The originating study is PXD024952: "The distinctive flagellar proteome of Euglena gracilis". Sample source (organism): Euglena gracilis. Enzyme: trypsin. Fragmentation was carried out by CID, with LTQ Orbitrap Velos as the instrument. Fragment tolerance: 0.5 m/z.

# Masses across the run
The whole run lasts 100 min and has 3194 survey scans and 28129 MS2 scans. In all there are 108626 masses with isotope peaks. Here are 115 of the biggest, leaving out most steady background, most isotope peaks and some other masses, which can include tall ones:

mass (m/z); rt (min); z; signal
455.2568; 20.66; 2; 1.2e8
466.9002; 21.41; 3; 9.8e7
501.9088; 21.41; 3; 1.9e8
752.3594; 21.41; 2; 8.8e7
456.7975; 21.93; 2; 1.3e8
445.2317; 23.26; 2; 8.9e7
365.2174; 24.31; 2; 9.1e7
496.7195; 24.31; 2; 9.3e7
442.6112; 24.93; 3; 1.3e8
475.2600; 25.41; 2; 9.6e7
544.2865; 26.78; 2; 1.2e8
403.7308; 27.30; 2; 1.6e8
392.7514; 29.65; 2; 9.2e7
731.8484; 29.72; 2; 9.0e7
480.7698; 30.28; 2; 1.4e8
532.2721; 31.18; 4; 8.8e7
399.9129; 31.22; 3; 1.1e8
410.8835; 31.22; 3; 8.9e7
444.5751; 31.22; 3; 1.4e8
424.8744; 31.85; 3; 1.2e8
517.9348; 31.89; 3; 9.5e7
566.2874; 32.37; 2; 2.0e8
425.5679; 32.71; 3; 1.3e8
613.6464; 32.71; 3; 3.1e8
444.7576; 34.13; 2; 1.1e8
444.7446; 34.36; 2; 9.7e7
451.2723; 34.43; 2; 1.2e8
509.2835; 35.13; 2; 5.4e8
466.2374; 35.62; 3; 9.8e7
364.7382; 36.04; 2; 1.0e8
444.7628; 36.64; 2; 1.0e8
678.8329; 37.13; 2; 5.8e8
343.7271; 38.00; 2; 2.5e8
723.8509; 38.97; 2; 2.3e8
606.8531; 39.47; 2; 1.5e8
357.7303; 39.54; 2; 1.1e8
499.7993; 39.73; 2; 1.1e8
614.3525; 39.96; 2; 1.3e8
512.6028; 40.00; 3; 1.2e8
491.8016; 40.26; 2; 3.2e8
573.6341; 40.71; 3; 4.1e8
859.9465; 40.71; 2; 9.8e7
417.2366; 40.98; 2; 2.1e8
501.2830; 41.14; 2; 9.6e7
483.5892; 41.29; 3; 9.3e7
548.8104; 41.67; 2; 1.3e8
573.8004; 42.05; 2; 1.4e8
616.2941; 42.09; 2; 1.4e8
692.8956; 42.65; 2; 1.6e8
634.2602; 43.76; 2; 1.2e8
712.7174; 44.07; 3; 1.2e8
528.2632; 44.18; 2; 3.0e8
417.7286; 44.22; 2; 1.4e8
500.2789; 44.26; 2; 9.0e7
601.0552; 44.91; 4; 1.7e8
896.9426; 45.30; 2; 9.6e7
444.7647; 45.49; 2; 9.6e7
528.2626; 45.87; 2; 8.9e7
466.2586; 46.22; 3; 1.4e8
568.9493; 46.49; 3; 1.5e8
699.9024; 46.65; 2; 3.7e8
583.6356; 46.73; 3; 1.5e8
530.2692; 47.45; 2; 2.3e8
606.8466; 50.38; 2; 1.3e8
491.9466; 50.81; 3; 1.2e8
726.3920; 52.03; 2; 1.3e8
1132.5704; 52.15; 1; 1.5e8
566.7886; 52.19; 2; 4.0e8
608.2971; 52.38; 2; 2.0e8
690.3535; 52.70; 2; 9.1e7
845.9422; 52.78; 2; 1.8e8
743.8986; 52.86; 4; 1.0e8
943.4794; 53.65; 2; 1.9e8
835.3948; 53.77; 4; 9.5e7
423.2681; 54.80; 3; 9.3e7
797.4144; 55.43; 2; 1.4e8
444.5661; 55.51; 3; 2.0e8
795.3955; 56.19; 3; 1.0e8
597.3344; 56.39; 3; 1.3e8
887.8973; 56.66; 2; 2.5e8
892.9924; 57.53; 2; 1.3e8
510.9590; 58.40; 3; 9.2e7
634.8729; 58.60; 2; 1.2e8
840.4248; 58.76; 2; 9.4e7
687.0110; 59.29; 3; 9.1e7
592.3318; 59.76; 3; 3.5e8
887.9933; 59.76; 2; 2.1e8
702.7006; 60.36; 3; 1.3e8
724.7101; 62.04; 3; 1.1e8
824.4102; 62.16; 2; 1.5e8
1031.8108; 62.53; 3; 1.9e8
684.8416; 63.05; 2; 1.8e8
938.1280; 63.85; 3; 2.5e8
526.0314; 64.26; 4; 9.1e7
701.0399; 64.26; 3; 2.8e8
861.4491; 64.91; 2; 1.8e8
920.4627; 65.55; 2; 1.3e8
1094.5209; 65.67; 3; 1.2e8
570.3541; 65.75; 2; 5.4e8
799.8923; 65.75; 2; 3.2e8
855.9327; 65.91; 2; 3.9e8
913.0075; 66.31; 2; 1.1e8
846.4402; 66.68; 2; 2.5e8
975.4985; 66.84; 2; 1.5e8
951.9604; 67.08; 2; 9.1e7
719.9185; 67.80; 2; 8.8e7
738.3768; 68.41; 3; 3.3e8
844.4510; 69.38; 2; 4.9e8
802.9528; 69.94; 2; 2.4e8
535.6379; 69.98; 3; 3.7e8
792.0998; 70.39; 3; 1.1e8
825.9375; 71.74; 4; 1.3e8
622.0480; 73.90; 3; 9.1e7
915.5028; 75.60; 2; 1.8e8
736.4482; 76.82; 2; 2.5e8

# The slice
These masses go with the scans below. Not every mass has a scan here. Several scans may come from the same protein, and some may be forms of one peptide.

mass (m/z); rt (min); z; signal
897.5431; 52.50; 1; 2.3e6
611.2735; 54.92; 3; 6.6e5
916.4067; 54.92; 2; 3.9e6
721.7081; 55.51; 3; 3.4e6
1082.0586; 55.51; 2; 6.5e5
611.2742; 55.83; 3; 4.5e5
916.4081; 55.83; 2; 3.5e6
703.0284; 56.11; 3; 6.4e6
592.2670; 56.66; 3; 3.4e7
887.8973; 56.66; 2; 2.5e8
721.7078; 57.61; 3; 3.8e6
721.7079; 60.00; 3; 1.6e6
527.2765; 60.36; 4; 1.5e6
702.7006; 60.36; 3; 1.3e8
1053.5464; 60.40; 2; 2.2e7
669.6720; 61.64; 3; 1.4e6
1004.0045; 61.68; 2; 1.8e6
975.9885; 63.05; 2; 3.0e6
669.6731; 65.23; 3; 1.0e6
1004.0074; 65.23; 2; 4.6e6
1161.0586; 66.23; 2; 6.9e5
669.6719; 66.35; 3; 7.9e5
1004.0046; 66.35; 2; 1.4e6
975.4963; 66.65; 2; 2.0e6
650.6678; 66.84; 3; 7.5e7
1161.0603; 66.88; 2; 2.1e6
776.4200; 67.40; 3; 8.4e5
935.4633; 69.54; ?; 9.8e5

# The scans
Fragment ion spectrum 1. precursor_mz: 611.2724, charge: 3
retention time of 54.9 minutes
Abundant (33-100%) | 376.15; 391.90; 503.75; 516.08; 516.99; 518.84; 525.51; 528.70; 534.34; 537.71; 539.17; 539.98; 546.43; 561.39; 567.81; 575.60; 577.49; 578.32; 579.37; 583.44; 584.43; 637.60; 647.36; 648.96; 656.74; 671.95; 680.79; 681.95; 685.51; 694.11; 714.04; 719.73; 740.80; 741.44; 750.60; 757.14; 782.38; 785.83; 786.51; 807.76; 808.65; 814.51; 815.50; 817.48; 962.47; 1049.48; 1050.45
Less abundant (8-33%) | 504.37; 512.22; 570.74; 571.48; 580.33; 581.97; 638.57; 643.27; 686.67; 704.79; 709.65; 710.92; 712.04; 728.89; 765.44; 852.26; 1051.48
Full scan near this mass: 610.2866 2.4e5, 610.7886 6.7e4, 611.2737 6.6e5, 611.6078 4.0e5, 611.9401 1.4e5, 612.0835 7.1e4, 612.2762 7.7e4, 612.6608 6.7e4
Top candidate: VVSWYD(cam)NEWGYSNR (unlikely); alternatively VVSWYDNE(cam)WGYSNR (unlikely)
Localization is not certain.
Protein: Glyceraldehyde-3-phosphate dehydrogenase (gapC, Q43311, Euglena gracilis), if the peptide is right
Peak labels, taking the likeliest candidate:
376.15 → y_3
539.17 → y_4
539.98 → y_4 M+1
647.36 → b_10^2
680.79 → y_10^2
728.89 → b_11^2
782.38 → y_6
817.48 → y_12^2
1050.45 → b_8
1051.48 → b_8 M+1

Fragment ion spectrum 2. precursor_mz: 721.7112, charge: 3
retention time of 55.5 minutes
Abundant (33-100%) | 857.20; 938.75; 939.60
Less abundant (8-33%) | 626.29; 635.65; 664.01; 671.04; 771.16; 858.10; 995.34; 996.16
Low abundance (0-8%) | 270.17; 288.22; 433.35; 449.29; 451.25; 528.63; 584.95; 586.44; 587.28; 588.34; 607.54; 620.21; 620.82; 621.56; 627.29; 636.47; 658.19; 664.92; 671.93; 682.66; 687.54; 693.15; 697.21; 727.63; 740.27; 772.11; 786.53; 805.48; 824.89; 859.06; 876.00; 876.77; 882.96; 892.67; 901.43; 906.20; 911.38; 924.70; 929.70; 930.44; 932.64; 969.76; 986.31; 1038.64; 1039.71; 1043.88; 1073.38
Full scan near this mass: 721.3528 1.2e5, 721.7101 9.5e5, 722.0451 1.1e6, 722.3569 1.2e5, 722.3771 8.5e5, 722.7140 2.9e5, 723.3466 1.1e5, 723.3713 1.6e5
Top candidate: SSIYD(cam)SLATLQNNLPGEKR (probable)
Protein: Glyceraldehyde-3-phosphate dehydrogenase (gapC, Q43311, Euglena gracilis)
Peak labels:
270.17 → b_3-H2O
584.95 → y_10^2
586.44 → y_5
587.28 → y_5 M+1
626.29 → y_16^3 or y_11-H2O^2
635.65 → y_11^2
664.01 → y_17^3
671.04 → y_12^2
771.16 → y_14^2
857.20 → y_15^2
929.70 → y_16-H2O^2
938.75 → y_16^2

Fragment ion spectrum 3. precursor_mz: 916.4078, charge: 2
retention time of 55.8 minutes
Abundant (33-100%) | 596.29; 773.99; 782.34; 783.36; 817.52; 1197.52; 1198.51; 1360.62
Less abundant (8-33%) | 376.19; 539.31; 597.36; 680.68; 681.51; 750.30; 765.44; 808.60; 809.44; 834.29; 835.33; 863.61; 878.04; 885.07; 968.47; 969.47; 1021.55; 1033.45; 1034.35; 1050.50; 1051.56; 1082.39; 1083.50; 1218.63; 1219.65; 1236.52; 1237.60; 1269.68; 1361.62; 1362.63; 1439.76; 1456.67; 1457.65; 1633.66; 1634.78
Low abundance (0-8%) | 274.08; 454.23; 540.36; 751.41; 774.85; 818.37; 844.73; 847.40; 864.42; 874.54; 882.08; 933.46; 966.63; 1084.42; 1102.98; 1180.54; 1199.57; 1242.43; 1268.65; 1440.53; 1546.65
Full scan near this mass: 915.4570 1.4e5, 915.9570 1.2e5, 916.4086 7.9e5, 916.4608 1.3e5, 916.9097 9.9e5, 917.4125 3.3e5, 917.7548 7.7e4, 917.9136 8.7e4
Top candidate: VVSWYDNE(cam)WGYSNR (probable)
Protein: Glyceraldehyde-3-phosphate dehydrogenase (gapC, Q43311, Euglena gracilis)
Peak labels:
376.19 → y_3
454.23 → b_4-H2O
539.31 → y_4
540.36 → y_4 M+1
596.29 → y_5
597.36 → y_5 M+1
680.68 → y_10^2
750.30 → b_6
773.99 → y_11^2
782.34 → y_6
783.36 → y_6 M+1
808.60 → y_12-H2O^2
817.52 → y_12^2
847.40 → b_7-NH3
864.42 → b_7
968.47 → y_7
969.47 → y_7 M+1
1033.45 → b_8-NH3
1050.50 → b_8
1051.56 → b_8 M+1
1082.39 → y_8
1083.50 → y_8 M+1
1180.54 → y_9-NH3
1197.52 → y_9
1198.51 → y_9 M+1
1218.63 → b_9-H2O
1236.52 → b_9
1237.60 → b_9 M+1
1360.62 → y_10
1361.62 → y_10 M+1
1456.67 → b_11
1457.65 → b_11 M+1
1546.65 → y_11
1633.66 → y_12
1634.78 → y_12 M+1

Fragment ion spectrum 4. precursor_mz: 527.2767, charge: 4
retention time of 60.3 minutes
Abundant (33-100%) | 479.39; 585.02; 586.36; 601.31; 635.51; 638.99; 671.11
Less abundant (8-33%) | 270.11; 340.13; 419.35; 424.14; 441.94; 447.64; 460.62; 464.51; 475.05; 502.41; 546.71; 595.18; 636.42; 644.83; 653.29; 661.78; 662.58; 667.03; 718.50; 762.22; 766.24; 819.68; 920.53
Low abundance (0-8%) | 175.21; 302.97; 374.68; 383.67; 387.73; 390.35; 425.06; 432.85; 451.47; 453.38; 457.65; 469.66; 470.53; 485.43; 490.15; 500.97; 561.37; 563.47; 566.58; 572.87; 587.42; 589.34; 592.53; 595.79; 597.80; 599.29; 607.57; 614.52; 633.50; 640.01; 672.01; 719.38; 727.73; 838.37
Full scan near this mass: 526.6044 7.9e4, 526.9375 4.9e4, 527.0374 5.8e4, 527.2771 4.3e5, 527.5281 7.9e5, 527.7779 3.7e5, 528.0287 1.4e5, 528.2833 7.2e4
Against scan 2, this peptide measures about 57.03 Da lighter. Recurring here: scan 2's y_5, y_10^2, y_11^2 and y_12^2. Shifted by that mass, divided by the ion's charge: scan 2's y_17^3 to 644.83.
Top candidate: SSIYDSLATLQNNLPGEKR (confident)
Protein: Glyceraldehyde-3-phosphate dehydrogenase (gapC, Q43311, Euglena gracilis)
Peak labels:
270.11 → b_3-H2O
419.35 → b_8^2
424.14 → y_11^3
447.64 → y_12^3
460.62 → b_9-H2O^2
464.51 → y_8^2
585.02 → y_10^2
586.36 → y_5
587.42 → y_5 M+1
635.51 → y_11^2
644.83 → y_17^3
653.29 → b_6
671.11 → y_12^2
718.50 → y_13-H2O^2
766.24 → b_7
920.53 → b_9-H2O

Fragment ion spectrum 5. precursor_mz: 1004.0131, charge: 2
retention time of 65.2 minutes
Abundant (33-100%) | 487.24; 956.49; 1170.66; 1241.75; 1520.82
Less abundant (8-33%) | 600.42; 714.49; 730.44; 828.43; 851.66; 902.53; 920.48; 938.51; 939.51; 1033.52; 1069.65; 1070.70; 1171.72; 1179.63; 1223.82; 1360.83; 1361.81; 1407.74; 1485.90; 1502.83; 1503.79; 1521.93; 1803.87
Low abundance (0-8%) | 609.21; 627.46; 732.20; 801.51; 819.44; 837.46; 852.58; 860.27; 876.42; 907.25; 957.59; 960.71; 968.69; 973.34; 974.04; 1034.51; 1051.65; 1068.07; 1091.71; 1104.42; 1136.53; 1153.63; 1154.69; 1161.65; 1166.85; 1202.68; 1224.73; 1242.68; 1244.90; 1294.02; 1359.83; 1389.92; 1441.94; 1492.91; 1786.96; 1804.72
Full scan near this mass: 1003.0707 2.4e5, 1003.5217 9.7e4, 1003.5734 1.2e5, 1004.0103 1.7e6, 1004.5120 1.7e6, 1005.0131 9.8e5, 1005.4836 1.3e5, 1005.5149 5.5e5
Top candidate: SSIYDSLATLQNNLPGE(cam)K (possible); alternatively SSIYDSLATLQNNLPGEK(cam) (unlikely)
Localization is not certain.
Protein: Glyceraldehyde-3-phosphate dehydrogenase (gapC, Q43311, Euglena gracilis), if the peptide is right
Peak labels, taking the likeliest candidate:
487.24 → y_4
600.42 → y_5
714.49 → y_6
819.44 → b_8-H2O
828.43 → y_7
837.46 → b_8
851.66 → y_15-H2O^2
920.48 → b_9-H2O
938.51 → b_9
939.51 → y_8-NH3
956.49 → y_8
957.59 → y_8 M+1
960.71 → y_17^2
1033.52 → b_10-H2O
1034.51 → b_10-H2O M+1
1069.65 → y_9
1070.70 → y_9 M+1
1153.63 → y_10-NH3
1154.69 → y_10-NH3 M+1
1161.65 → b_11-H2O
1170.66 → y_10
1171.72 → y_10 M+1
1179.63 → b_11
1241.75 → y_11
1242.68 → y_11 M+1
1407.74 → b_13
1441.94 → y_13
1492.91 → a_14
1502.83 → b_14-H2O
1520.82 → b_14
1521.93 → b_14 M+1

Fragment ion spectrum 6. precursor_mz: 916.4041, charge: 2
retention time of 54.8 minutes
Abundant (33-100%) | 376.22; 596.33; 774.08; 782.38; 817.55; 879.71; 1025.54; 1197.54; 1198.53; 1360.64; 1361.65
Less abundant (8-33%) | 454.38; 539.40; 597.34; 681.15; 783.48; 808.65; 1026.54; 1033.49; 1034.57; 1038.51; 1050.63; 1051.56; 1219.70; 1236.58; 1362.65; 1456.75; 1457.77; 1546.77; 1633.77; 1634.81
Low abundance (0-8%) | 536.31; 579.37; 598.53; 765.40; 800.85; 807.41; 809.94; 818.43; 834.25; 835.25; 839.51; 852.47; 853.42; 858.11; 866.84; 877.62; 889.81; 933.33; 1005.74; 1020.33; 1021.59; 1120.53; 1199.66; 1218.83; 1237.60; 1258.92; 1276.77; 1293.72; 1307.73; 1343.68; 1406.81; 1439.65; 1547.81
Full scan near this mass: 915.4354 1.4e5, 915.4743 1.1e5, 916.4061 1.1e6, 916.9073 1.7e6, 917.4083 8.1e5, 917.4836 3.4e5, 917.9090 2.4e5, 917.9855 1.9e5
Same precursor as scan 3. A modification may sit on another residue here, which would move the fragments between the two sites. Recurring here: that scan's y_6, y_9, y_10, y_10^2, y_11, y_11^2, y_12 and y_12^2.
Top candidate: VVSWYD(cam)NEWGYSNR (likely)
Protein: Glyceraldehyde-3-phosphate dehydrogenase (gapC, Q43311, Euglena gracilis), if the peptide is right
Peak labels:
376.22 → y_3
454.38 → b_4-H2O
539.40 → y_4
579.37 → y_5-NH3
596.33 → y_5
597.34 → y_5 M+1
681.15 → y_10^2
765.40 → y_6-NH3
774.08 → y_11^2
782.38 → y_6
783.48 → y_6 M+1
807.41 → b_6
808.65 → y_12-H2O^2
817.55 → y_12^2
1025.54 → y_8
1026.54 → y_8 M+1
1033.49 → b_8-NH3
1050.63 → b_8
1051.56 → b_8 M+1
1197.54 → y_9
1198.53 → y_9 M+1
1219.70 → b_9-NH3
1236.58 → b_9
1237.60 → b_9 M+1
1293.72 → b_10
1343.68 → y_10-NH3
1360.64 → y_10
1361.65 → y_10 M+1
1439.65 → b_11-NH3
1456.75 → b_11
1457.77 → b_11 M+1
1546.77 → y_11
1547.81 → y_11 M+1
1633.77 → y_12
1634.81 → y_12 M+1

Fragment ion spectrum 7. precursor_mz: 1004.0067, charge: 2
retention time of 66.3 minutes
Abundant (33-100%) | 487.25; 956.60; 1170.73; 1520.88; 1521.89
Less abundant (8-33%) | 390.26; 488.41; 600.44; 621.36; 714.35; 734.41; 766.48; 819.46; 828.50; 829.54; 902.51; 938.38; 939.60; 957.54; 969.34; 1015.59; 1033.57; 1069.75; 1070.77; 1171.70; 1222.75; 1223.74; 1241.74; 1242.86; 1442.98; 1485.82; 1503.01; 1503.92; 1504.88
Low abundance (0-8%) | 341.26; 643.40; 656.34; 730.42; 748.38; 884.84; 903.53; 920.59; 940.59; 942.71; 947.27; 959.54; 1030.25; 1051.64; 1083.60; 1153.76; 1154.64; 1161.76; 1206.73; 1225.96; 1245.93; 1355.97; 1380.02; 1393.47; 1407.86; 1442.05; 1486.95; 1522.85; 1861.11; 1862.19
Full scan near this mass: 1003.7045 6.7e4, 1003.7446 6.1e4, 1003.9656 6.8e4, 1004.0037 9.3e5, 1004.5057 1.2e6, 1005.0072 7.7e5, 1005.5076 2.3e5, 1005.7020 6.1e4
Compared with scan 4, this peptide measures about 99.08 Da lighter. Shared peaks include scan 4's b_7. Moved by the same mass, divided by the ion's charge: that scan's y_5 to 487.25 (y_4 here), y_12^2 to 621.36 (y_11^2 here).
Top candidate: SSIYDSLATLQNNLPGE(cam)K (likely)
Protein: Glyceraldehyde-3-phosphate dehydrogenase (gapC, Q43311, Euglena gracilis), if the peptide is right
Peak labels:
390.26 → y_3
487.25 → y_4
488.41 → y_4 M+1
600.44 → y_5
621.36 → y_11^2
714.35 → y_6
748.38 → b_7-H2O
766.48 → b_7
819.46 → b_8-H2O
828.50 → y_7
829.54 → y_7 M+1
920.59 → b_9-H2O
939.60 → y_8-NH3
940.59 → y_8-NH3 M+1
956.60 → y_8
957.54 → y_8 M+1
1033.57 → b_10-H2O
1069.75 → y_9
1070.77 → y_9 M+1
1153.76 → y_10-NH3
1161.76 → b_11-H2O
1170.73 → y_10
1171.70 → y_10 M+1
1241.74 → y_11
1242.86 → y_11 M+1
1407.86 → b_13
1503.92 → b_14-NH3
1504.88 → b_14-NH3 M+1
1520.88 → b_14
1521.89 → b_14 M+1
1861.11 → b_17
1862.19 → b_17 M+1

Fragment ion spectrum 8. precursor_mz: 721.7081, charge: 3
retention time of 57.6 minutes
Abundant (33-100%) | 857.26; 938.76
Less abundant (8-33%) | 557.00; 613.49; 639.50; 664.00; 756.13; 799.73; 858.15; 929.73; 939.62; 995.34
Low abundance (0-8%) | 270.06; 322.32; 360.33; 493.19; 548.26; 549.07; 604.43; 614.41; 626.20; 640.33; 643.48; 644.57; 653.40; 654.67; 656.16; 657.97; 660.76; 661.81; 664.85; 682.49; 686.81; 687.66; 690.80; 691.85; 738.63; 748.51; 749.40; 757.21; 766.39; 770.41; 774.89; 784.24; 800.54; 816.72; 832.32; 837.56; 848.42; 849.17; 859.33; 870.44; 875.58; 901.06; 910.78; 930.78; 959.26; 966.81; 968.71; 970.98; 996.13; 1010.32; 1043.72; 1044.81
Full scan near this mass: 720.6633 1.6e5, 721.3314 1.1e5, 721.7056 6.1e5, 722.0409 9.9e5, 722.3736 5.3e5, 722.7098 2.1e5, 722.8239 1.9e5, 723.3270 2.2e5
Top candidate: SSIYDSLATLQNNLPGE(cam)KR (possible); alternatively SSIYDSLATLQNNLPGEK(cam)R (unlikely)
Localization is not certain.
Protein: Glyceraldehyde-3-phosphate dehydrogenase (gapC, Q43311, Euglena gracilis), if the peptide is right
Peak labels, taking the likeliest candidate:
557.00 → y_9^2
613.49 → y_10^2
643.48 → y_5
653.40 → b_6
664.00 → y_11^2 or y_17^3
748.51 → b_7-H2O
756.13 → y_13^2
799.73 → y_14^2
857.26 → y_15^2
870.44 → y_7
929.73 → y_16-H2O^2
938.76 → y_16^2
995.34 → y_17^2 or b_18^2

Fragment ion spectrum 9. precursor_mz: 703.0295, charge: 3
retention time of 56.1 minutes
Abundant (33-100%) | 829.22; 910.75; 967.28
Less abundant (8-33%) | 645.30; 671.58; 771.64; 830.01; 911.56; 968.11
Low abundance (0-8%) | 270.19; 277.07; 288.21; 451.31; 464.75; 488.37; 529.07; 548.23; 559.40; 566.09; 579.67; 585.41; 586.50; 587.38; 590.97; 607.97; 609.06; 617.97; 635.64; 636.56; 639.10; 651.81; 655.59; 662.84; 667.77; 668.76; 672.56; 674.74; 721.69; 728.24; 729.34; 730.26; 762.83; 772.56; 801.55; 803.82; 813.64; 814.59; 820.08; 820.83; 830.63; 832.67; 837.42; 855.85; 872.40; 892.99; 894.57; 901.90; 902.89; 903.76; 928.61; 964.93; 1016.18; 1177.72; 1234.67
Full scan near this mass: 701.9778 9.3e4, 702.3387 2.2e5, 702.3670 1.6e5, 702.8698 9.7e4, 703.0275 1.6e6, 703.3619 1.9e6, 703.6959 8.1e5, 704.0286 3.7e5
Top candidate: SSIYDSLATLQN(deam)NLPGEKR (possible); alternatively SSIYDSLATLQNN(deam)LPGEKR (possible)
Localization is not certain.
Protein: Glyceraldehyde-3-phosphate dehydrogenase (gapC, Q43311, Euglena gracilis)
Peak labels, taking the likeliest candidate:
270.19 → b_3-H2O
529.07 → y_9^2
585.41 → y_10^2
586.50 → y_5
587.38 → y_5 M+1
645.30 → y_17^3
671.58 → y_12^2
728.24 → y_13^2
771.64 → y_14^2
813.64 → y_7
820.08 → y_15-H2O^2
829.22 → y_15^2
910.75 → y_16^2
928.61 → y_8
967.28 → y_17^2 or b_18^2

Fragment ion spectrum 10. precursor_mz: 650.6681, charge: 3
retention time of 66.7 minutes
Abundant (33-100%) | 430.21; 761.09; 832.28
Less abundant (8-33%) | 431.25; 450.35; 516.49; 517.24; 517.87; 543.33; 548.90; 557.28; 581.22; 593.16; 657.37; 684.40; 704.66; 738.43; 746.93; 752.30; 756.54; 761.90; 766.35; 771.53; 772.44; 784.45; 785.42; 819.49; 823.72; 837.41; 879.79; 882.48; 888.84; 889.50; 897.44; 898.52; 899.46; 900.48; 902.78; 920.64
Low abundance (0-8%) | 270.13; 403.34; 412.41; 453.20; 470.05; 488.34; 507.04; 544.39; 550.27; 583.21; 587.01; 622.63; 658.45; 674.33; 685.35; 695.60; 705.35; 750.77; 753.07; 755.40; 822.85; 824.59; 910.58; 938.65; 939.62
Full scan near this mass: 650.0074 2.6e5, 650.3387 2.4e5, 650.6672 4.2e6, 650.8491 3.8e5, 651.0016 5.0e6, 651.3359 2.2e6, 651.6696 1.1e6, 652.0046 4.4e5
Against scan 4, this peptide measures about 156.10 Da lighter. Shared peaks include that scan's b_7. Shifted by that mass, divided by the ion's charge: scan 4's y_5 to 430.21 (y_4 here), y_11^2 to 557.28 (y_10^2 here), y_12^2 to 593.16 (y_11^2 here).
Top candidate: SSIYDSLATLQNNLPGEK (confident)
Protein: Glyceraldehyde-3-phosphate dehydrogenase (gapC, Q43311, Euglena gracilis)
Peak labels:
270.13 → b_3-H2O
430.21 → y_4
431.25 → y_4 M+1
450.35 → y_8^2
517.24 → b_10-H2O^2
543.33 → y_5
544.39 → y_5 M+1
557.28 → y_10^2
593.16 → y_11^2
657.37 → y_6
704.66 → b_13^2
761.09 → b_14^2
766.35 → b_7
771.53 → y_7
772.44 → y_7 M+1
832.28 → y_15^2
837.41 → b_8
882.48 → y_8-NH3
899.46 → y_8
902.78 → b_17^2

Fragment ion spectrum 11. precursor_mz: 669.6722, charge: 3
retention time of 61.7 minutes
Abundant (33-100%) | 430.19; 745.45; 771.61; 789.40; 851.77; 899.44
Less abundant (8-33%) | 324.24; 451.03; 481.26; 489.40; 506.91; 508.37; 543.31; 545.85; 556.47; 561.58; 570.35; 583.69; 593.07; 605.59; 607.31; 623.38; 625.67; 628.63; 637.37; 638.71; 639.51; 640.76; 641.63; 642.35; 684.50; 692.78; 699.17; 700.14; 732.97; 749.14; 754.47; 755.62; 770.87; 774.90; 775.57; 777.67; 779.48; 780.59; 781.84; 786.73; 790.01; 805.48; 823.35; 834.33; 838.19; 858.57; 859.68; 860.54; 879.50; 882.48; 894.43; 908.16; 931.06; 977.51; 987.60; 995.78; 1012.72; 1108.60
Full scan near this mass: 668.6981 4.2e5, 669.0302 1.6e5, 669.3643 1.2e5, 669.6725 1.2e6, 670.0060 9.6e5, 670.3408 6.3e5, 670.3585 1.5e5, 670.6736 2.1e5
Against scan 10, the neutral mass is about 57.01 Da heavier. The peaks in common include that scan's y_4, y_5, y_7, y_8 and y_11^2. Shifted by that mass, divided by the ion's charge: that scan's b_7 to 823.35, b_8 to 894.43, b_13^2 to 732.97, b_14^2 to 789.40, b_17^2 to 931.06.
Top candidate: SSIYD(cam)SLATLQNNLPGEK (likely)
Protein: Glyceraldehyde-3-phosphate dehydrogenase (gapC, Q43311, Euglena gracilis), if the peptide is right
Peak labels:
430.19 → y_4
506.91 → y_9^2
543.31 → y_5
593.07 → y_11^2
623.38 → b_5
732.97 → b_13^2
771.61 → y_7
789.40 → b_14^2
805.48 → b_7-H2O
823.35 → b_7
838.19 → b_15^2
860.54 → y_15^2
882.48 → y_8-NH3
894.43 → b_8
899.44 → y_8
931.06 → b_17^2
1012.72 → y_9
1108.60 → b_10

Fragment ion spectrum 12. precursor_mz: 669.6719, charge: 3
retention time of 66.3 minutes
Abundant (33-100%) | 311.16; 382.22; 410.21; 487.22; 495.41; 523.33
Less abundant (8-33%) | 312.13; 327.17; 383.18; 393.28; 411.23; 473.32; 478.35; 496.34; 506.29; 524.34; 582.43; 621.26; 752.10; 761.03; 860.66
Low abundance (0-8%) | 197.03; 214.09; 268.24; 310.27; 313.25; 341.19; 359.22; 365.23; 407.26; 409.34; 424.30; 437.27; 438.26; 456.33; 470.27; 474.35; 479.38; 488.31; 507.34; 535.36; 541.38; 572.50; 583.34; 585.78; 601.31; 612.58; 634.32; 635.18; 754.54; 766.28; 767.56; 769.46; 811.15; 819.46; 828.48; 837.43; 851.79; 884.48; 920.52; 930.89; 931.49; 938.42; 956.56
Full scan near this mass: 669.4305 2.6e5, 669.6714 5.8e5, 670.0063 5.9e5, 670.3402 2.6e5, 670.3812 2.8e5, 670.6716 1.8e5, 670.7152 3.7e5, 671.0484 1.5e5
Top candidate: SSIYDSLATLQNNLPGE(cam)K (unlikely)
Protein: Glyceraldehyde-3-phosphate dehydrogenase (gapC, Q43311, Euglena gracilis), if the peptide is right
Peak labels:
327.17 → b_6^2
487.22 → y_4
488.31 → y_4 M+1
535.36 → y_9^2
582.43 → y_5-H2O
585.78 → y_10^2
621.26 → y_11^2
752.10 → b_14-H2O^2
761.03 → b_14^2
766.28 → b_7
819.46 → b_8-H2O
828.48 → y_7
837.43 → b_8
860.66 → y_15^2
956.56 → y_8

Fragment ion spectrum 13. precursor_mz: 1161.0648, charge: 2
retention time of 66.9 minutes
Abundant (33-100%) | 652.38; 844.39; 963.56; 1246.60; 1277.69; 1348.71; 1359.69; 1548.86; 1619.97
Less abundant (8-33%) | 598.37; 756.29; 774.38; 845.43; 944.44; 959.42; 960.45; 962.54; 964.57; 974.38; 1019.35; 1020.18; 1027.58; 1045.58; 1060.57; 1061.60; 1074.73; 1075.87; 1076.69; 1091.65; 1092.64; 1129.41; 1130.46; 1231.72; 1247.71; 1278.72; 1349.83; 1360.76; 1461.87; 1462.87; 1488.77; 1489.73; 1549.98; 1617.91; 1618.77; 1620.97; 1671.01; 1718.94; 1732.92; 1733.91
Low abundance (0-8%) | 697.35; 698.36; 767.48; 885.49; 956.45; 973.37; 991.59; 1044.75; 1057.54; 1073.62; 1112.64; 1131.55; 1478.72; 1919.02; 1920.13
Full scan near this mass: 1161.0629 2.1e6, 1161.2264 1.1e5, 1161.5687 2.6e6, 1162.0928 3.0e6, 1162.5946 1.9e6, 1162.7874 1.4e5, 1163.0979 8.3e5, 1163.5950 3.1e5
Top candidate: GILGFTDEELVSTDFVHD(cam)NR (unlikely); alternatively GILGFTDEELVSTDFVH(cam)DNR (unlikely)
Localization is not certain.
Protein: Glyceraldehyde-3-phosphate dehydrogenase (gapC, Q43311, Euglena gracilis), if the peptide is right
Peak labels, taking the likeliest candidate:
598.37 → y_4
697.35 → y_5
844.39 → y_6
845.43 → y_6 M+1
944.44 → b_9-H2O
959.42 → y_7
960.45 → y_7 M+1
962.54 → b_9
1057.54 → b_10-H2O
1060.57 → y_8
1061.60 → y_8 M+1
1246.60 → y_10
1247.71 → y_10 M+1
1359.69 → y_11
1360.76 → y_11 M+1
1488.77 → y_12
1489.73 → y_12 M+1
1617.91 → y_13
1618.77 → y_13 M+1
1732.92 → y_14
1733.91 → y_14 M+1

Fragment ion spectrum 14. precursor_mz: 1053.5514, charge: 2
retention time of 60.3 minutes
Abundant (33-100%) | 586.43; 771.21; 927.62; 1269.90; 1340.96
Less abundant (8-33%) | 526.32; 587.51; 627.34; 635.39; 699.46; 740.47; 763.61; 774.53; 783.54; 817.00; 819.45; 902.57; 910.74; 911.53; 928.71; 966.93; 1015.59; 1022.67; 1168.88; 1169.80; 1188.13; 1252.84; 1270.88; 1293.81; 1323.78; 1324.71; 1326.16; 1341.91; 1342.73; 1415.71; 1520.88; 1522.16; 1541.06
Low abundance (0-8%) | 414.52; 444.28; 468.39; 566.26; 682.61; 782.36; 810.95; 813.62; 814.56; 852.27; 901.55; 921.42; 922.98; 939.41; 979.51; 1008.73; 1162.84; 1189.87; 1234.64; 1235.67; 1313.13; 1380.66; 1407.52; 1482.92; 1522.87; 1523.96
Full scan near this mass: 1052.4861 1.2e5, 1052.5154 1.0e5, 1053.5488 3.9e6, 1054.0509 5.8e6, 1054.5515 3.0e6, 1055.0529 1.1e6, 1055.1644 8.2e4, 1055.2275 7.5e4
Compared with scan 10, the neutral mass is about 156.11 Da heavier. Shifted by that mass: scan 10's y_4 to 586.43 (y_5 here), y_5 to 699.46 (y_6 here), y_6 to 813.62 (y_7 here), y_7 to 927.62 (y_8 here).
Top candidate: SSIYDSLATLQNNLPGEKR (confident)
Protein: Glyceraldehyde-3-phosphate dehydrogenase (gapC, Q43311, Euglena gracilis)
Peak labels:
414.52 → y_3-H2O
566.26 → b_5
586.43 → y_5
587.51 → y_5 M+1
635.39 → b_6-H2O
682.61 → y_6-NH3
699.46 → y_6
771.21 → y_14^2
813.62 → y_7
819.45 → b_8-H2O
927.62 → y_8
928.71 → y_8 M+1
966.93 → y_17^2 or b_18^2
1162.84 → b_11-NH3
1168.88 → y_10
1252.84 → y_11-NH3
1269.90 → y_11
1270.88 → y_11 M+1
1293.81 → b_12
1323.78 → y_12-NH3
1340.96 → y_12
1341.91 → y_12 M+1
1520.88 → b_14
1522.87 → y_14-H2O
1523.96 → y_14-NH3
1541.06 → y_14

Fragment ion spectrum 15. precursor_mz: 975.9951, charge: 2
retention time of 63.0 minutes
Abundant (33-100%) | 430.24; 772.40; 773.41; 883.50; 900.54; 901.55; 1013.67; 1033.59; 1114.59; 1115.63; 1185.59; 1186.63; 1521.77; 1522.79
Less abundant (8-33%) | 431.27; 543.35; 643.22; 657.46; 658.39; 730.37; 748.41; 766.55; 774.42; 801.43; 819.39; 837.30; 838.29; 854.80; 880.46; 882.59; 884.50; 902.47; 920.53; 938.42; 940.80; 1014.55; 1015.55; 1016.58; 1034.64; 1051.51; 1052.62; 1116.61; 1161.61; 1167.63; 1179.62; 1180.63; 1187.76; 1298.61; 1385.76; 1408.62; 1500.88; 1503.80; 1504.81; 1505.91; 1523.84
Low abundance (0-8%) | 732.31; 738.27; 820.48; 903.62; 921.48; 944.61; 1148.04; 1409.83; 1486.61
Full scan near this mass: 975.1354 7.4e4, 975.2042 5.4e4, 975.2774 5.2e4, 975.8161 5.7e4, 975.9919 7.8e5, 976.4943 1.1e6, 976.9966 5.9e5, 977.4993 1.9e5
Relative to scan 10, this peptide measures about 0.99 Da heavier. The peaks in common include that scan's b_8, y_4, y_5 and y_6.
Top candidate: SSIYDSLATLQN(deam)NLPGEK (possible); alternatively SSIYDSLATLQNN(deam)LPGEK (possible)
Localization is not certain.
Protein: Glyceraldehyde-3-phosphate dehydrogenase (gapC, Q43311, Euglena gracilis)
Peak labels, taking the likeliest candidate:
430.24 → y_4
431.27 → y_4 M+1
543.35 → y_5
657.46 → y_6
738.27 → a_7
748.41 → b_7-H2O
772.40 → y_7
773.41 → y_7 M+1
819.39 → b_8-H2O
820.48 → b_8-H2O M+1
837.30 → b_8
838.29 → b_8 M+1
900.54 → y_8
901.55 → y_8 M+1
920.53 → b_9-H2O
938.42 → b_9
1013.67 → y_9
1014.55 → y_9 M+1
1033.59 → b_10-H2O
1034.64 → b_10-H2O M+1
1051.51 → b_10
1052.62 → b_10 M+1
1114.59 → y_10
1115.63 → y_10 M+1
1161.61 → b_11-H2O
1167.63 → y_11-H2O
1179.62 → b_11
1180.63 → b_11 M+1
1185.59 → y_11
1186.63 → y_11 M+1
1298.61 → y_12
1385.76 → y_13
1408.62 → b_13
1500.88 → y_14
1503.80 → b_14-H2O
1504.81 → b_14-H2O M+1
1521.77 → b_14
1522.79 → b_14 M+1

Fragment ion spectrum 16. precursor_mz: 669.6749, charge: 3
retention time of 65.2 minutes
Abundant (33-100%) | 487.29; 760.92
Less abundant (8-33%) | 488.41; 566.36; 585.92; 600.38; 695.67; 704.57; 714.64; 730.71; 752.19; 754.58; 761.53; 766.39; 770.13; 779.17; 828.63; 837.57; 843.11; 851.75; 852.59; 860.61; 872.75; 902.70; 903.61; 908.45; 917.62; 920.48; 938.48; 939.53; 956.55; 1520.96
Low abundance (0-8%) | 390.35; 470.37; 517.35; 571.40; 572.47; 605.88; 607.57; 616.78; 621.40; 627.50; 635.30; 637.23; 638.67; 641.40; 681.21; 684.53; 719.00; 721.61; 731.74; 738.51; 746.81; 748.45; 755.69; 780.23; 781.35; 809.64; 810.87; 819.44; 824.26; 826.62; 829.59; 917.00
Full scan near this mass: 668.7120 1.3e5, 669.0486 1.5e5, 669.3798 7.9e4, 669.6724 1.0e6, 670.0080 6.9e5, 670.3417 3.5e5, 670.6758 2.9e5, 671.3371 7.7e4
Compared with scan 10, this peptide measures about 57.02 Da heavier. Shared peaks include that scan's b_7, b_8, b_13^2 and b_14^2. Shifted by that mass: that scan's y_4 to 487.29, y_5 to 600.38, y_6 to 714.64, y_7 to 828.63, y_8 to 956.55.
Top candidate: SSIYDSLATLQNNLPGE(cam)K (likely); alternatively SSIYDSLATLQNNLPGEK(cam) (unlikely)
Localization is not certain.
Protein: Glyceraldehyde-3-phosphate dehydrogenase (gapC, Q43311, Euglena gracilis), if the peptide is right
Peak labels, taking the likeliest candidate:
390.35 → y_3
487.29 → y_4
488.41 → y_4 M+1
517.35 → b_10-H2O^2
566.36 → b_5
585.92 → y_10^2
600.38 → y_5
621.40 → y_11^2
635.30 → b_6-H2O
695.67 → b_13-H2O^2
704.57 → b_13^2
714.64 → y_6
721.61 → y_13^2
748.45 → b_7-H2O
752.19 → b_14-H2O^2
760.92 → b_14^2
766.39 → b_7
770.13 → y_14-H2O^2
779.17 → y_14^2
809.64 → b_15^2
819.44 → b_8-H2O
828.63 → y_7
829.59 → y_7 M+1
837.57 → b_8
860.61 → y_15^2
917.00 → y_16^2
920.48 → b_9-H2O
938.48 → b_9
956.55 → y_8
1520.96 → b_14

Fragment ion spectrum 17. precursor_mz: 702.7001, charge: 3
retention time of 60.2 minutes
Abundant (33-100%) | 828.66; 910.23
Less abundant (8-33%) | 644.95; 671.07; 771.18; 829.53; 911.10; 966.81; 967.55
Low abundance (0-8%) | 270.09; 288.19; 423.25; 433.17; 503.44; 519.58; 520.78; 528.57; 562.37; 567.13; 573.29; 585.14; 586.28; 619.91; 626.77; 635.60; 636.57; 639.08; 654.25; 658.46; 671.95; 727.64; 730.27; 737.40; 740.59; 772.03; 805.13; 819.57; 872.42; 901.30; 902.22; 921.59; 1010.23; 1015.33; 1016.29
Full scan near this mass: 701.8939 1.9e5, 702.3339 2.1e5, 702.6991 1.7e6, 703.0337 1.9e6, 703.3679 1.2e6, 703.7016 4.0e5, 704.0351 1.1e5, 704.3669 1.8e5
The same neutral mass as scan 4, at another charge and at about the same time. The peaks in common include that scan's y_5, y_10^2, y_11^2, y_12^2 and y_17^3.
Top candidate: SSIYDSLATLQNNLPGEKR (confident)
Protein: Glyceraldehyde-3-phosphate dehydrogenase (gapC, Q43311, Euglena gracilis)
Peak labels:
270.09 → b_3-H2O
585.14 → y_10^2
586.28 → y_5
635.60 → y_11^2
644.95 → y_17^3
671.07 → y_12^2
727.64 → y_13^2
771.18 → y_14^2
828.66 → y_15^2
910.23 → y_16^2
966.81 → y_17^2 or b_18^2
1010.23 → y_18^2

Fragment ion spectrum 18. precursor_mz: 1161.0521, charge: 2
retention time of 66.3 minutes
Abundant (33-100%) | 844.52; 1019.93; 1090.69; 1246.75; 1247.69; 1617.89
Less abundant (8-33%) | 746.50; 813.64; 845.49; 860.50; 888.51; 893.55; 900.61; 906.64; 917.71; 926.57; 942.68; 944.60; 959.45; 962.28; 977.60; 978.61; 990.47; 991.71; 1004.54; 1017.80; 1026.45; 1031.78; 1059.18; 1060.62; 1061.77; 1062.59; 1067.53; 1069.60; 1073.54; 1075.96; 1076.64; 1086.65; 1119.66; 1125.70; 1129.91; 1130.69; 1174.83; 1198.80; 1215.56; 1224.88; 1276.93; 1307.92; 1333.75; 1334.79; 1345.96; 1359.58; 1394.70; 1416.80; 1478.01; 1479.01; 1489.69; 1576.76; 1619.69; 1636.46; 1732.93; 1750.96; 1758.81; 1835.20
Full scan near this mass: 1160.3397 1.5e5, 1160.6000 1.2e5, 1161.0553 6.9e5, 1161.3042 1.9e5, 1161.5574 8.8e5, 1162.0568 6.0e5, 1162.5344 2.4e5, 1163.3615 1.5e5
Top candidate: GILGFTDEELVSTDFVHD(cam)NR (unlikely); alternatively GILGFTDEELVSTDFVH(cam)DNR (unlikely)
Localization is not certain.
Protein: Glyceraldehyde-3-phosphate dehydrogenase (gapC, Q43311, Euglena gracilis), if the peptide is right
Peak labels, taking the likeliest candidate:
844.52 → y_6
845.49 → y_6 M+1
917.71 → y_15^2
944.60 → b_9-H2O
959.45 → y_7
1019.93 → y_17^2
1060.62 → y_8
1061.77 → y_8 M+1
1174.83 → b_11
1246.75 → y_10
1617.89 → y_13
1732.93 → y_14

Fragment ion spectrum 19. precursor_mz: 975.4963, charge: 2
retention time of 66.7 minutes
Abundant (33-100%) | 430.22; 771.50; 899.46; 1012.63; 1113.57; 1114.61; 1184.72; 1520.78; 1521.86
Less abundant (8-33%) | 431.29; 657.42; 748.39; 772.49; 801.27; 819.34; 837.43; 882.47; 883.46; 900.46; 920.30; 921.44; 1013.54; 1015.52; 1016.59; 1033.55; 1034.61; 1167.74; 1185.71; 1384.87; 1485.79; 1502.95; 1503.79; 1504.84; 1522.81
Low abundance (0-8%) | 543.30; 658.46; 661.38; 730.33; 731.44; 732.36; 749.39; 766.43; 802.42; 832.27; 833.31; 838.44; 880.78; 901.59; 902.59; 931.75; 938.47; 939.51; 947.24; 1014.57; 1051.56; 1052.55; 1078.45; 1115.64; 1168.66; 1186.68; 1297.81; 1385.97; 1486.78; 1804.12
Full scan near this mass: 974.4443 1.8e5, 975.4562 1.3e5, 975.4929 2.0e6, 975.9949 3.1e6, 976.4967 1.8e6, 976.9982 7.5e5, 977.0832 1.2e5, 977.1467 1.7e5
The same neutral mass as scan 10, at another charge and at about the same time. Shared peaks include that scan's b_7, b_8, y_4, y_5, y_6, y_7, y_8 and y_15^2.
Top candidate: SSIYDSLATLQNNLPGEK (confident)
Protein: Glyceraldehyde-3-phosphate dehydrogenase (gapC, Q43311, Euglena gracilis)
Peak labels:
430.22 → y_4
431.29 → y_4 M+1
543.30 → y_5
657.42 → y_6
658.46 → y_6 M+1
748.39 → b_7-H2O
766.43 → b_7
771.50 → y_7
772.49 → y_7 M+1
819.34 → b_8-H2O
832.27 → y_15^2
837.43 → b_8
838.44 → b_8 M+1
882.47 → y_8-NH3
899.46 → y_8
900.46 → y_8 M+1
938.47 → b_9
1012.63 → y_9
1013.54 → y_9 M+1
1033.55 → b_10-H2O
1034.61 → b_10-H2O M+1
1051.56 → b_10
1052.55 → b_10 M+1
1113.57 → y_10
1114.61 → y_10 M+1
1167.74 → y_11-NH3
1168.66 → y_11-NH3 M+1
1184.72 → y_11
1185.71 → y_11 M+1
1297.81 → y_12
1384.87 → y_13
1385.97 → y_13 M+1
1502.95 → b_14-H2O
1503.79 → b_14-NH3
1504.84 → b_14-NH3 M+1
1520.78 → b_14
1521.86 → b_14 M+1
1804.12 → b_17

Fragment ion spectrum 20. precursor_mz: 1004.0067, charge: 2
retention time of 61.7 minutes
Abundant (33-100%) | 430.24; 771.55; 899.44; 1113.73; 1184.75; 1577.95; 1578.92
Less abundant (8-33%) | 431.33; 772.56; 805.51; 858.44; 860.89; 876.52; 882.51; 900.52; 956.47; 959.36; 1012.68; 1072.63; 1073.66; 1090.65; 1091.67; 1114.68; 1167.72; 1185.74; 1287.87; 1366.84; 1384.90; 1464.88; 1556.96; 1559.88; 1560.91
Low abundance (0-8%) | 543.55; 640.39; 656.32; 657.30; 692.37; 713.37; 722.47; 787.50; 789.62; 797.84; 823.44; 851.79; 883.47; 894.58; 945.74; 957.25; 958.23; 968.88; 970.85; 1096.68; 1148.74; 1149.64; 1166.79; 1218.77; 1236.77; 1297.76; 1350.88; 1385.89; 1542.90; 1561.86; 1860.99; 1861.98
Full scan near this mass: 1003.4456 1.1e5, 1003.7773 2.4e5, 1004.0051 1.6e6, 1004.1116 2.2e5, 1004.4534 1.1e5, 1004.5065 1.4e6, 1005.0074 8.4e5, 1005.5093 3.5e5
Relative to scan 10, the neutral mass is about 57.02 Da heavier. Recurring here: that scan's y_4, y_5, y_7 and y_8. Moved by the same mass, divided by the ion's charge: that scan's b_7 to 823.44, b_8 to 894.58, y_15^2 to 860.89.
Top candidate: SSIYD(cam)SLATLQNNLPGEK (probable)
Protein: Glyceraldehyde-3-phosphate dehydrogenase (gapC, Q43311, Euglena gracilis)
Peak labels:
430.24 → y_4
431.33 → y_4 M+1
543.55 → y_5
692.37 → b_6-H2O
771.55 → y_7
772.56 → y_7 M+1
805.51 → b_7-H2O
823.44 → b_7
860.89 → y_15^2
876.52 → b_8-H2O
882.51 → y_8-NH3
883.47 → y_8-NH3 M+1
894.58 → b_8
899.44 → y_8
900.52 → y_8 M+1
1012.68 → y_9
1090.65 → b_10-H2O
1091.67 → b_10-H2O M+1
1096.68 → y_10-NH3
1113.73 → y_10
1114.68 → y_10 M+1
1166.79 → y_11-H2O
1167.72 → y_11-NH3
1184.75 → y_11
1185.74 → y_11 M+1
1218.77 → b_11-H2O
1236.77 → b_11
1297.76 → y_12
1350.88 → b_12
1366.84 → y_13-H2O
1384.90 → y_13
1385.89 → y_13 M+1
1464.88 → b_13
1556.96 → y_14
1559.88 → b_14-H2O
1577.95 → b_14
1578.92 → b_14 M+1
1860.99 → b_17
1861.98 → b_17 M+1

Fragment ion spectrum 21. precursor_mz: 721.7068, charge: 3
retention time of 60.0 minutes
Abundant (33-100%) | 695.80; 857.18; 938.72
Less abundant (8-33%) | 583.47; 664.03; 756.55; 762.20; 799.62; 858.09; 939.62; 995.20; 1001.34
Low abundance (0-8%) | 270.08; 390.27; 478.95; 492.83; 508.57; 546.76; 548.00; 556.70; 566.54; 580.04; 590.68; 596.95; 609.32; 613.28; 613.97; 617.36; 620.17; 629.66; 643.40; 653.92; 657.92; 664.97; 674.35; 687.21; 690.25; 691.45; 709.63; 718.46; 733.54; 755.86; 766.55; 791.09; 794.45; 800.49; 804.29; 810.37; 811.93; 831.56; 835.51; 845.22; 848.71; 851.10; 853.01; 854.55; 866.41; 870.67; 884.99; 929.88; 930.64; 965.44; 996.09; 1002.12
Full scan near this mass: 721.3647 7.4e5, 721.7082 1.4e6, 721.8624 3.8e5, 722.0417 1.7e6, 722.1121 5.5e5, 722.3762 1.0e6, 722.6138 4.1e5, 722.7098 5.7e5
Against scan 14, this peptide measures about 57.01 Da heavier. Shared peaks include that scan's b_5. Shifted by that mass, divided by the ion's charge: that scan's y_5 to 643.40, y_6 to 756.55, y_7 to 870.67, y_14^2 to 799.62.
Top candidate: SSIYDSLATLQNNLPGE(cam)KR (possible); alternatively SSIYDSLATLQNNLPGEK(cam)R (unlikely)
Localization is not certain.
Protein: Glyceraldehyde-3-phosphate dehydrogenase (gapC, Q43311, Euglena gracilis), if the peptide is right
Peak labels, taking the likeliest candidate:
566.54 → b_5
643.40 → y_5
664.03 → y_11^2 or y_17^3
695.80 → b_13-H2O^2
756.55 → y_6
766.55 → b_7
799.62 → y_14^2
857.18 → y_15^2
870.67 → y_7
938.72 → y_16^2 or b_9
995.20 → y_17^2 or b_18^2

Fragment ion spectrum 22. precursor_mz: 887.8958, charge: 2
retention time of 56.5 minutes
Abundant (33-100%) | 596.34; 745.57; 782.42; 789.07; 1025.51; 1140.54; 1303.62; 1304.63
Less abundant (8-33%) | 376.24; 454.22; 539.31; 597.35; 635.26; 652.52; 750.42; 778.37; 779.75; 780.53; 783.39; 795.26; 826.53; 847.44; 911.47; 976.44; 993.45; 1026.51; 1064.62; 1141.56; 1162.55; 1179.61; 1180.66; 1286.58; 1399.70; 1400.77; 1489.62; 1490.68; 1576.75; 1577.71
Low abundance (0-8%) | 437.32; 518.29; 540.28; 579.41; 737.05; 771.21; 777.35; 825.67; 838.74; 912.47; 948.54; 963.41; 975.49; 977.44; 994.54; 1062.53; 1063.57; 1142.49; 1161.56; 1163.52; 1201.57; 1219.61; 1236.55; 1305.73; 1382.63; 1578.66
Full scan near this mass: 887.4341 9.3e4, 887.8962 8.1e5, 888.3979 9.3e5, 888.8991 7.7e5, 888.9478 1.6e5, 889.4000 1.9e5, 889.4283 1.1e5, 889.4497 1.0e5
Compared with scan 3, this peptide measures about 57.02 Da lighter. Shared peaks include scan 3's b_6, y_3, y_4, y_5 and y_6. Shifted by that mass: that scan's b_8 to 993.45, b_9 to 1179.61, b_11 to 1399.70, y_7 to 911.47, y_8 to 1025.51.
Top candidate: VVSWYDNEWGYSNR (confident)
Protein: Glyceraldehyde-3-phosphate dehydrogenase (gapC, Q43311, Euglena gracilis)
Peak labels:
376.24 → y_3
454.22 → b_4-H2O
539.31 → y_4
540.28 → y_4 M+1
579.41 → y_5-NH3
596.34 → y_5
597.35 → y_5 M+1
635.26 → b_5
652.52 → y_10^2
745.57 → y_11^2
750.42 → b_6
782.42 → y_6
783.39 → y_6 M+1
789.07 → y_12^2
847.44 → b_7-NH3
911.47 → y_7
912.47 → y_7 M+1
975.49 → b_8-H2O
976.44 → b_8-NH3
977.44 → b_8-NH3 M+1
993.45 → b_8
994.54 → b_8 M+1
1025.51 → y_8
1026.51 → y_8 M+1
1140.54 → y_9
1141.56 → y_9 M+1
1161.56 → b_9-H2O
1162.55 → b_9-NH3
1163.52 → b_9-NH3 M+1
1179.61 → b_9
1180.66 → b_9 M+1
1219.61 → b_10-NH3
1236.55 → b_10
1286.58 → y_10-NH3
1303.62 → y_10
1304.63 → y_10 M+1
1382.63 → b_11-NH3
1399.70 → b_11
1400.77 → b_11 M+1
1489.62 → y_11
1490.68 → y_11 M+1
1576.75 → y_12
1577.71 → y_12 M+1

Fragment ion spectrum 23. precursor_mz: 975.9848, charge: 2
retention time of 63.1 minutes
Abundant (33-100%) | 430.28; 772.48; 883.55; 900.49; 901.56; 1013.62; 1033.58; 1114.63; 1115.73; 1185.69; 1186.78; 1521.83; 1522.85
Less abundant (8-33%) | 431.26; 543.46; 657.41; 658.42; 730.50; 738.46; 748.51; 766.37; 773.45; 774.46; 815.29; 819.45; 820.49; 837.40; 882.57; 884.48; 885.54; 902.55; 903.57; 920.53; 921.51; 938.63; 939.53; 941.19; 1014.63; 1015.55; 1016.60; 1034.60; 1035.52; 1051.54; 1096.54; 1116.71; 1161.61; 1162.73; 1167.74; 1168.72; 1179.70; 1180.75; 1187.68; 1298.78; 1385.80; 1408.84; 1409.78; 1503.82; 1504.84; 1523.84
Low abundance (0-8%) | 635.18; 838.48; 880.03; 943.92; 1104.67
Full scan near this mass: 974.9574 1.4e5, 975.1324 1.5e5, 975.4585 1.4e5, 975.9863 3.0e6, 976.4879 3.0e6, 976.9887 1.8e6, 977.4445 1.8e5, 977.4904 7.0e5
Against scan 10, this peptide measures about 0.97 Da heavier. The peaks in common include scan 10's b_7, b_8, y_4 and y_5.
Top candidate: SSIYDSLATLQNN(deam)LPGEK (possible); alternatively SSIYDSLATLQN(deam)NLPGEK (possible)
Localization is not certain.
Protein: Glyceraldehyde-3-phosphate dehydrogenase (gapC, Q43311, Euglena gracilis)
Peak labels, taking the likeliest candidate:
430.28 → y_4
431.26 → y_4 M+1
543.46 → y_5
635.18 → b_6-H2O
658.42 → y_6
738.46 → a_7
748.51 → b_7-H2O
766.37 → b_7
772.48 → y_7
773.45 → y_7 M+1
819.45 → b_8-H2O
820.49 → b_8-H2O M+1
837.40 → b_8
838.48 → b_8 M+1
880.03 → y_16-H2O^2
882.57 → y_8-H2O
900.49 → y_8
901.56 → y_8 M+1
920.53 → b_9-H2O
921.51 → b_9-H2O M+1
938.63 → b_9
939.53 → b_9 M+1
1013.62 → y_9
1014.63 → y_9 M+1
1033.58 → b_10-H2O
1034.60 → b_10-H2O M+1
1051.54 → b_10
1114.63 → y_10
1115.73 → y_10 M+1
1161.61 → b_11-H2O
1162.73 → b_11-H2O M+1
1179.70 → b_11
1180.75 → b_11 M+1
1185.69 → y_11
1186.78 → y_11 M+1
1298.78 → y_12
1385.80 → y_13
1408.84 → b_13
1409.78 → b_13 M+1
1503.82 → b_14-H2O
1504.84 → b_14-H2O M+1
1521.83 → b_14
1522.85 → b_14 M+1

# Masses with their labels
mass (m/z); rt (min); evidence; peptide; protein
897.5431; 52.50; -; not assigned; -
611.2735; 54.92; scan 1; VVSWYD(cam)NEWGYSNR (only a guess); gapC, if the peptide is right
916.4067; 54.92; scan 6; VVSWYD(cam)NEWGYSNR (uncertain); gapC, if the peptide is right
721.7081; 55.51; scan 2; SSIYD(cam)SLATLQNNLPGEKR; gapC
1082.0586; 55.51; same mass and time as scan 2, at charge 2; SSIYD(cam)SLATLQNNLPGEKR; gapC
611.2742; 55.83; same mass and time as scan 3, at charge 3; VVSWYDNE(cam)WGYSNR; gapC
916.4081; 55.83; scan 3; VVSWYDNE(cam)WGYSNR; gapC
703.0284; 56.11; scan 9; SSIYDSLATLQN(deam)NLPGEKR (site uncertain); gapC
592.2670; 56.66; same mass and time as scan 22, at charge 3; VVSWYDNEWGYSNR; gapC
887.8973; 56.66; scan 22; VVSWYDNEWGYSNR; gapC
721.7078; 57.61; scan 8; SSIYDSLATLQNNLPGE(cam)KR (only a guess); gapC, if the peptide is right
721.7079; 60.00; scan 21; SSIYDSLATLQNNLPGE(cam)KR (uncertain); gapC, if the peptide is right
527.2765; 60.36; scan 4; SSIYDSLATLQNNLPGEKR; gapC
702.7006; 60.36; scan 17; SSIYDSLATLQNNLPGEKR; gapC
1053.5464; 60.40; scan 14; SSIYDSLATLQNNLPGEKR; gapC
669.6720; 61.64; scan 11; SSIYD(cam)SLATLQNNLPGEK (uncertain); gapC, if the peptide is right
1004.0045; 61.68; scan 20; SSIYD(cam)SLATLQNNLPGEK; gapC
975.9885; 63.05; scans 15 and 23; SSIYDSLATLQNN(deam)LPGEK (site uncertain); gapC
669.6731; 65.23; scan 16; SSIYDSLATLQNNLPGE(cam)K (uncertain); gapC, if the peptide is right
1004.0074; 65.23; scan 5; SSIYDSLATLQNNLPGE(cam)K (uncertain); gapC, if the peptide is right
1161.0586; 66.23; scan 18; GILGFTDEELVSTDFVHD(cam)NR (only a guess); gapC, if the peptide is right
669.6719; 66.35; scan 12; SSIYDSLATLQNNLPGE(cam)K (only a guess); gapC, if the peptide is right
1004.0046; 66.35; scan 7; SSIYDSLATLQNNLPGE(cam)K (uncertain); gapC, if the peptide is right
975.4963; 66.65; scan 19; SSIYDSLATLQNNLPGEK; gapC
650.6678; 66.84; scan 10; SSIYDSLATLQNNLPGEK; gapC
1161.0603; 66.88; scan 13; GILGFTDEELVSTDFVHD(cam)NR (only a guess); gapC, if the peptide is right
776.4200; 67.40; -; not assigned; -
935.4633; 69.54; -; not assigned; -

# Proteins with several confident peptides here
- Scans 2, 3, 4, 9, 10, 14, 15, 17, 19, 20, 22 and 23: 3 peptides of Glyceraldehyde-3-phosphate dehydrogenase (gapC, Q43311, Euglena gracilis). These scans cover residues 307-325 and 329-342 of its 353 residues. Scans 1, 5, 6, 7, 8, 11, 12, 13, 16, 18 and 21 may belong here too.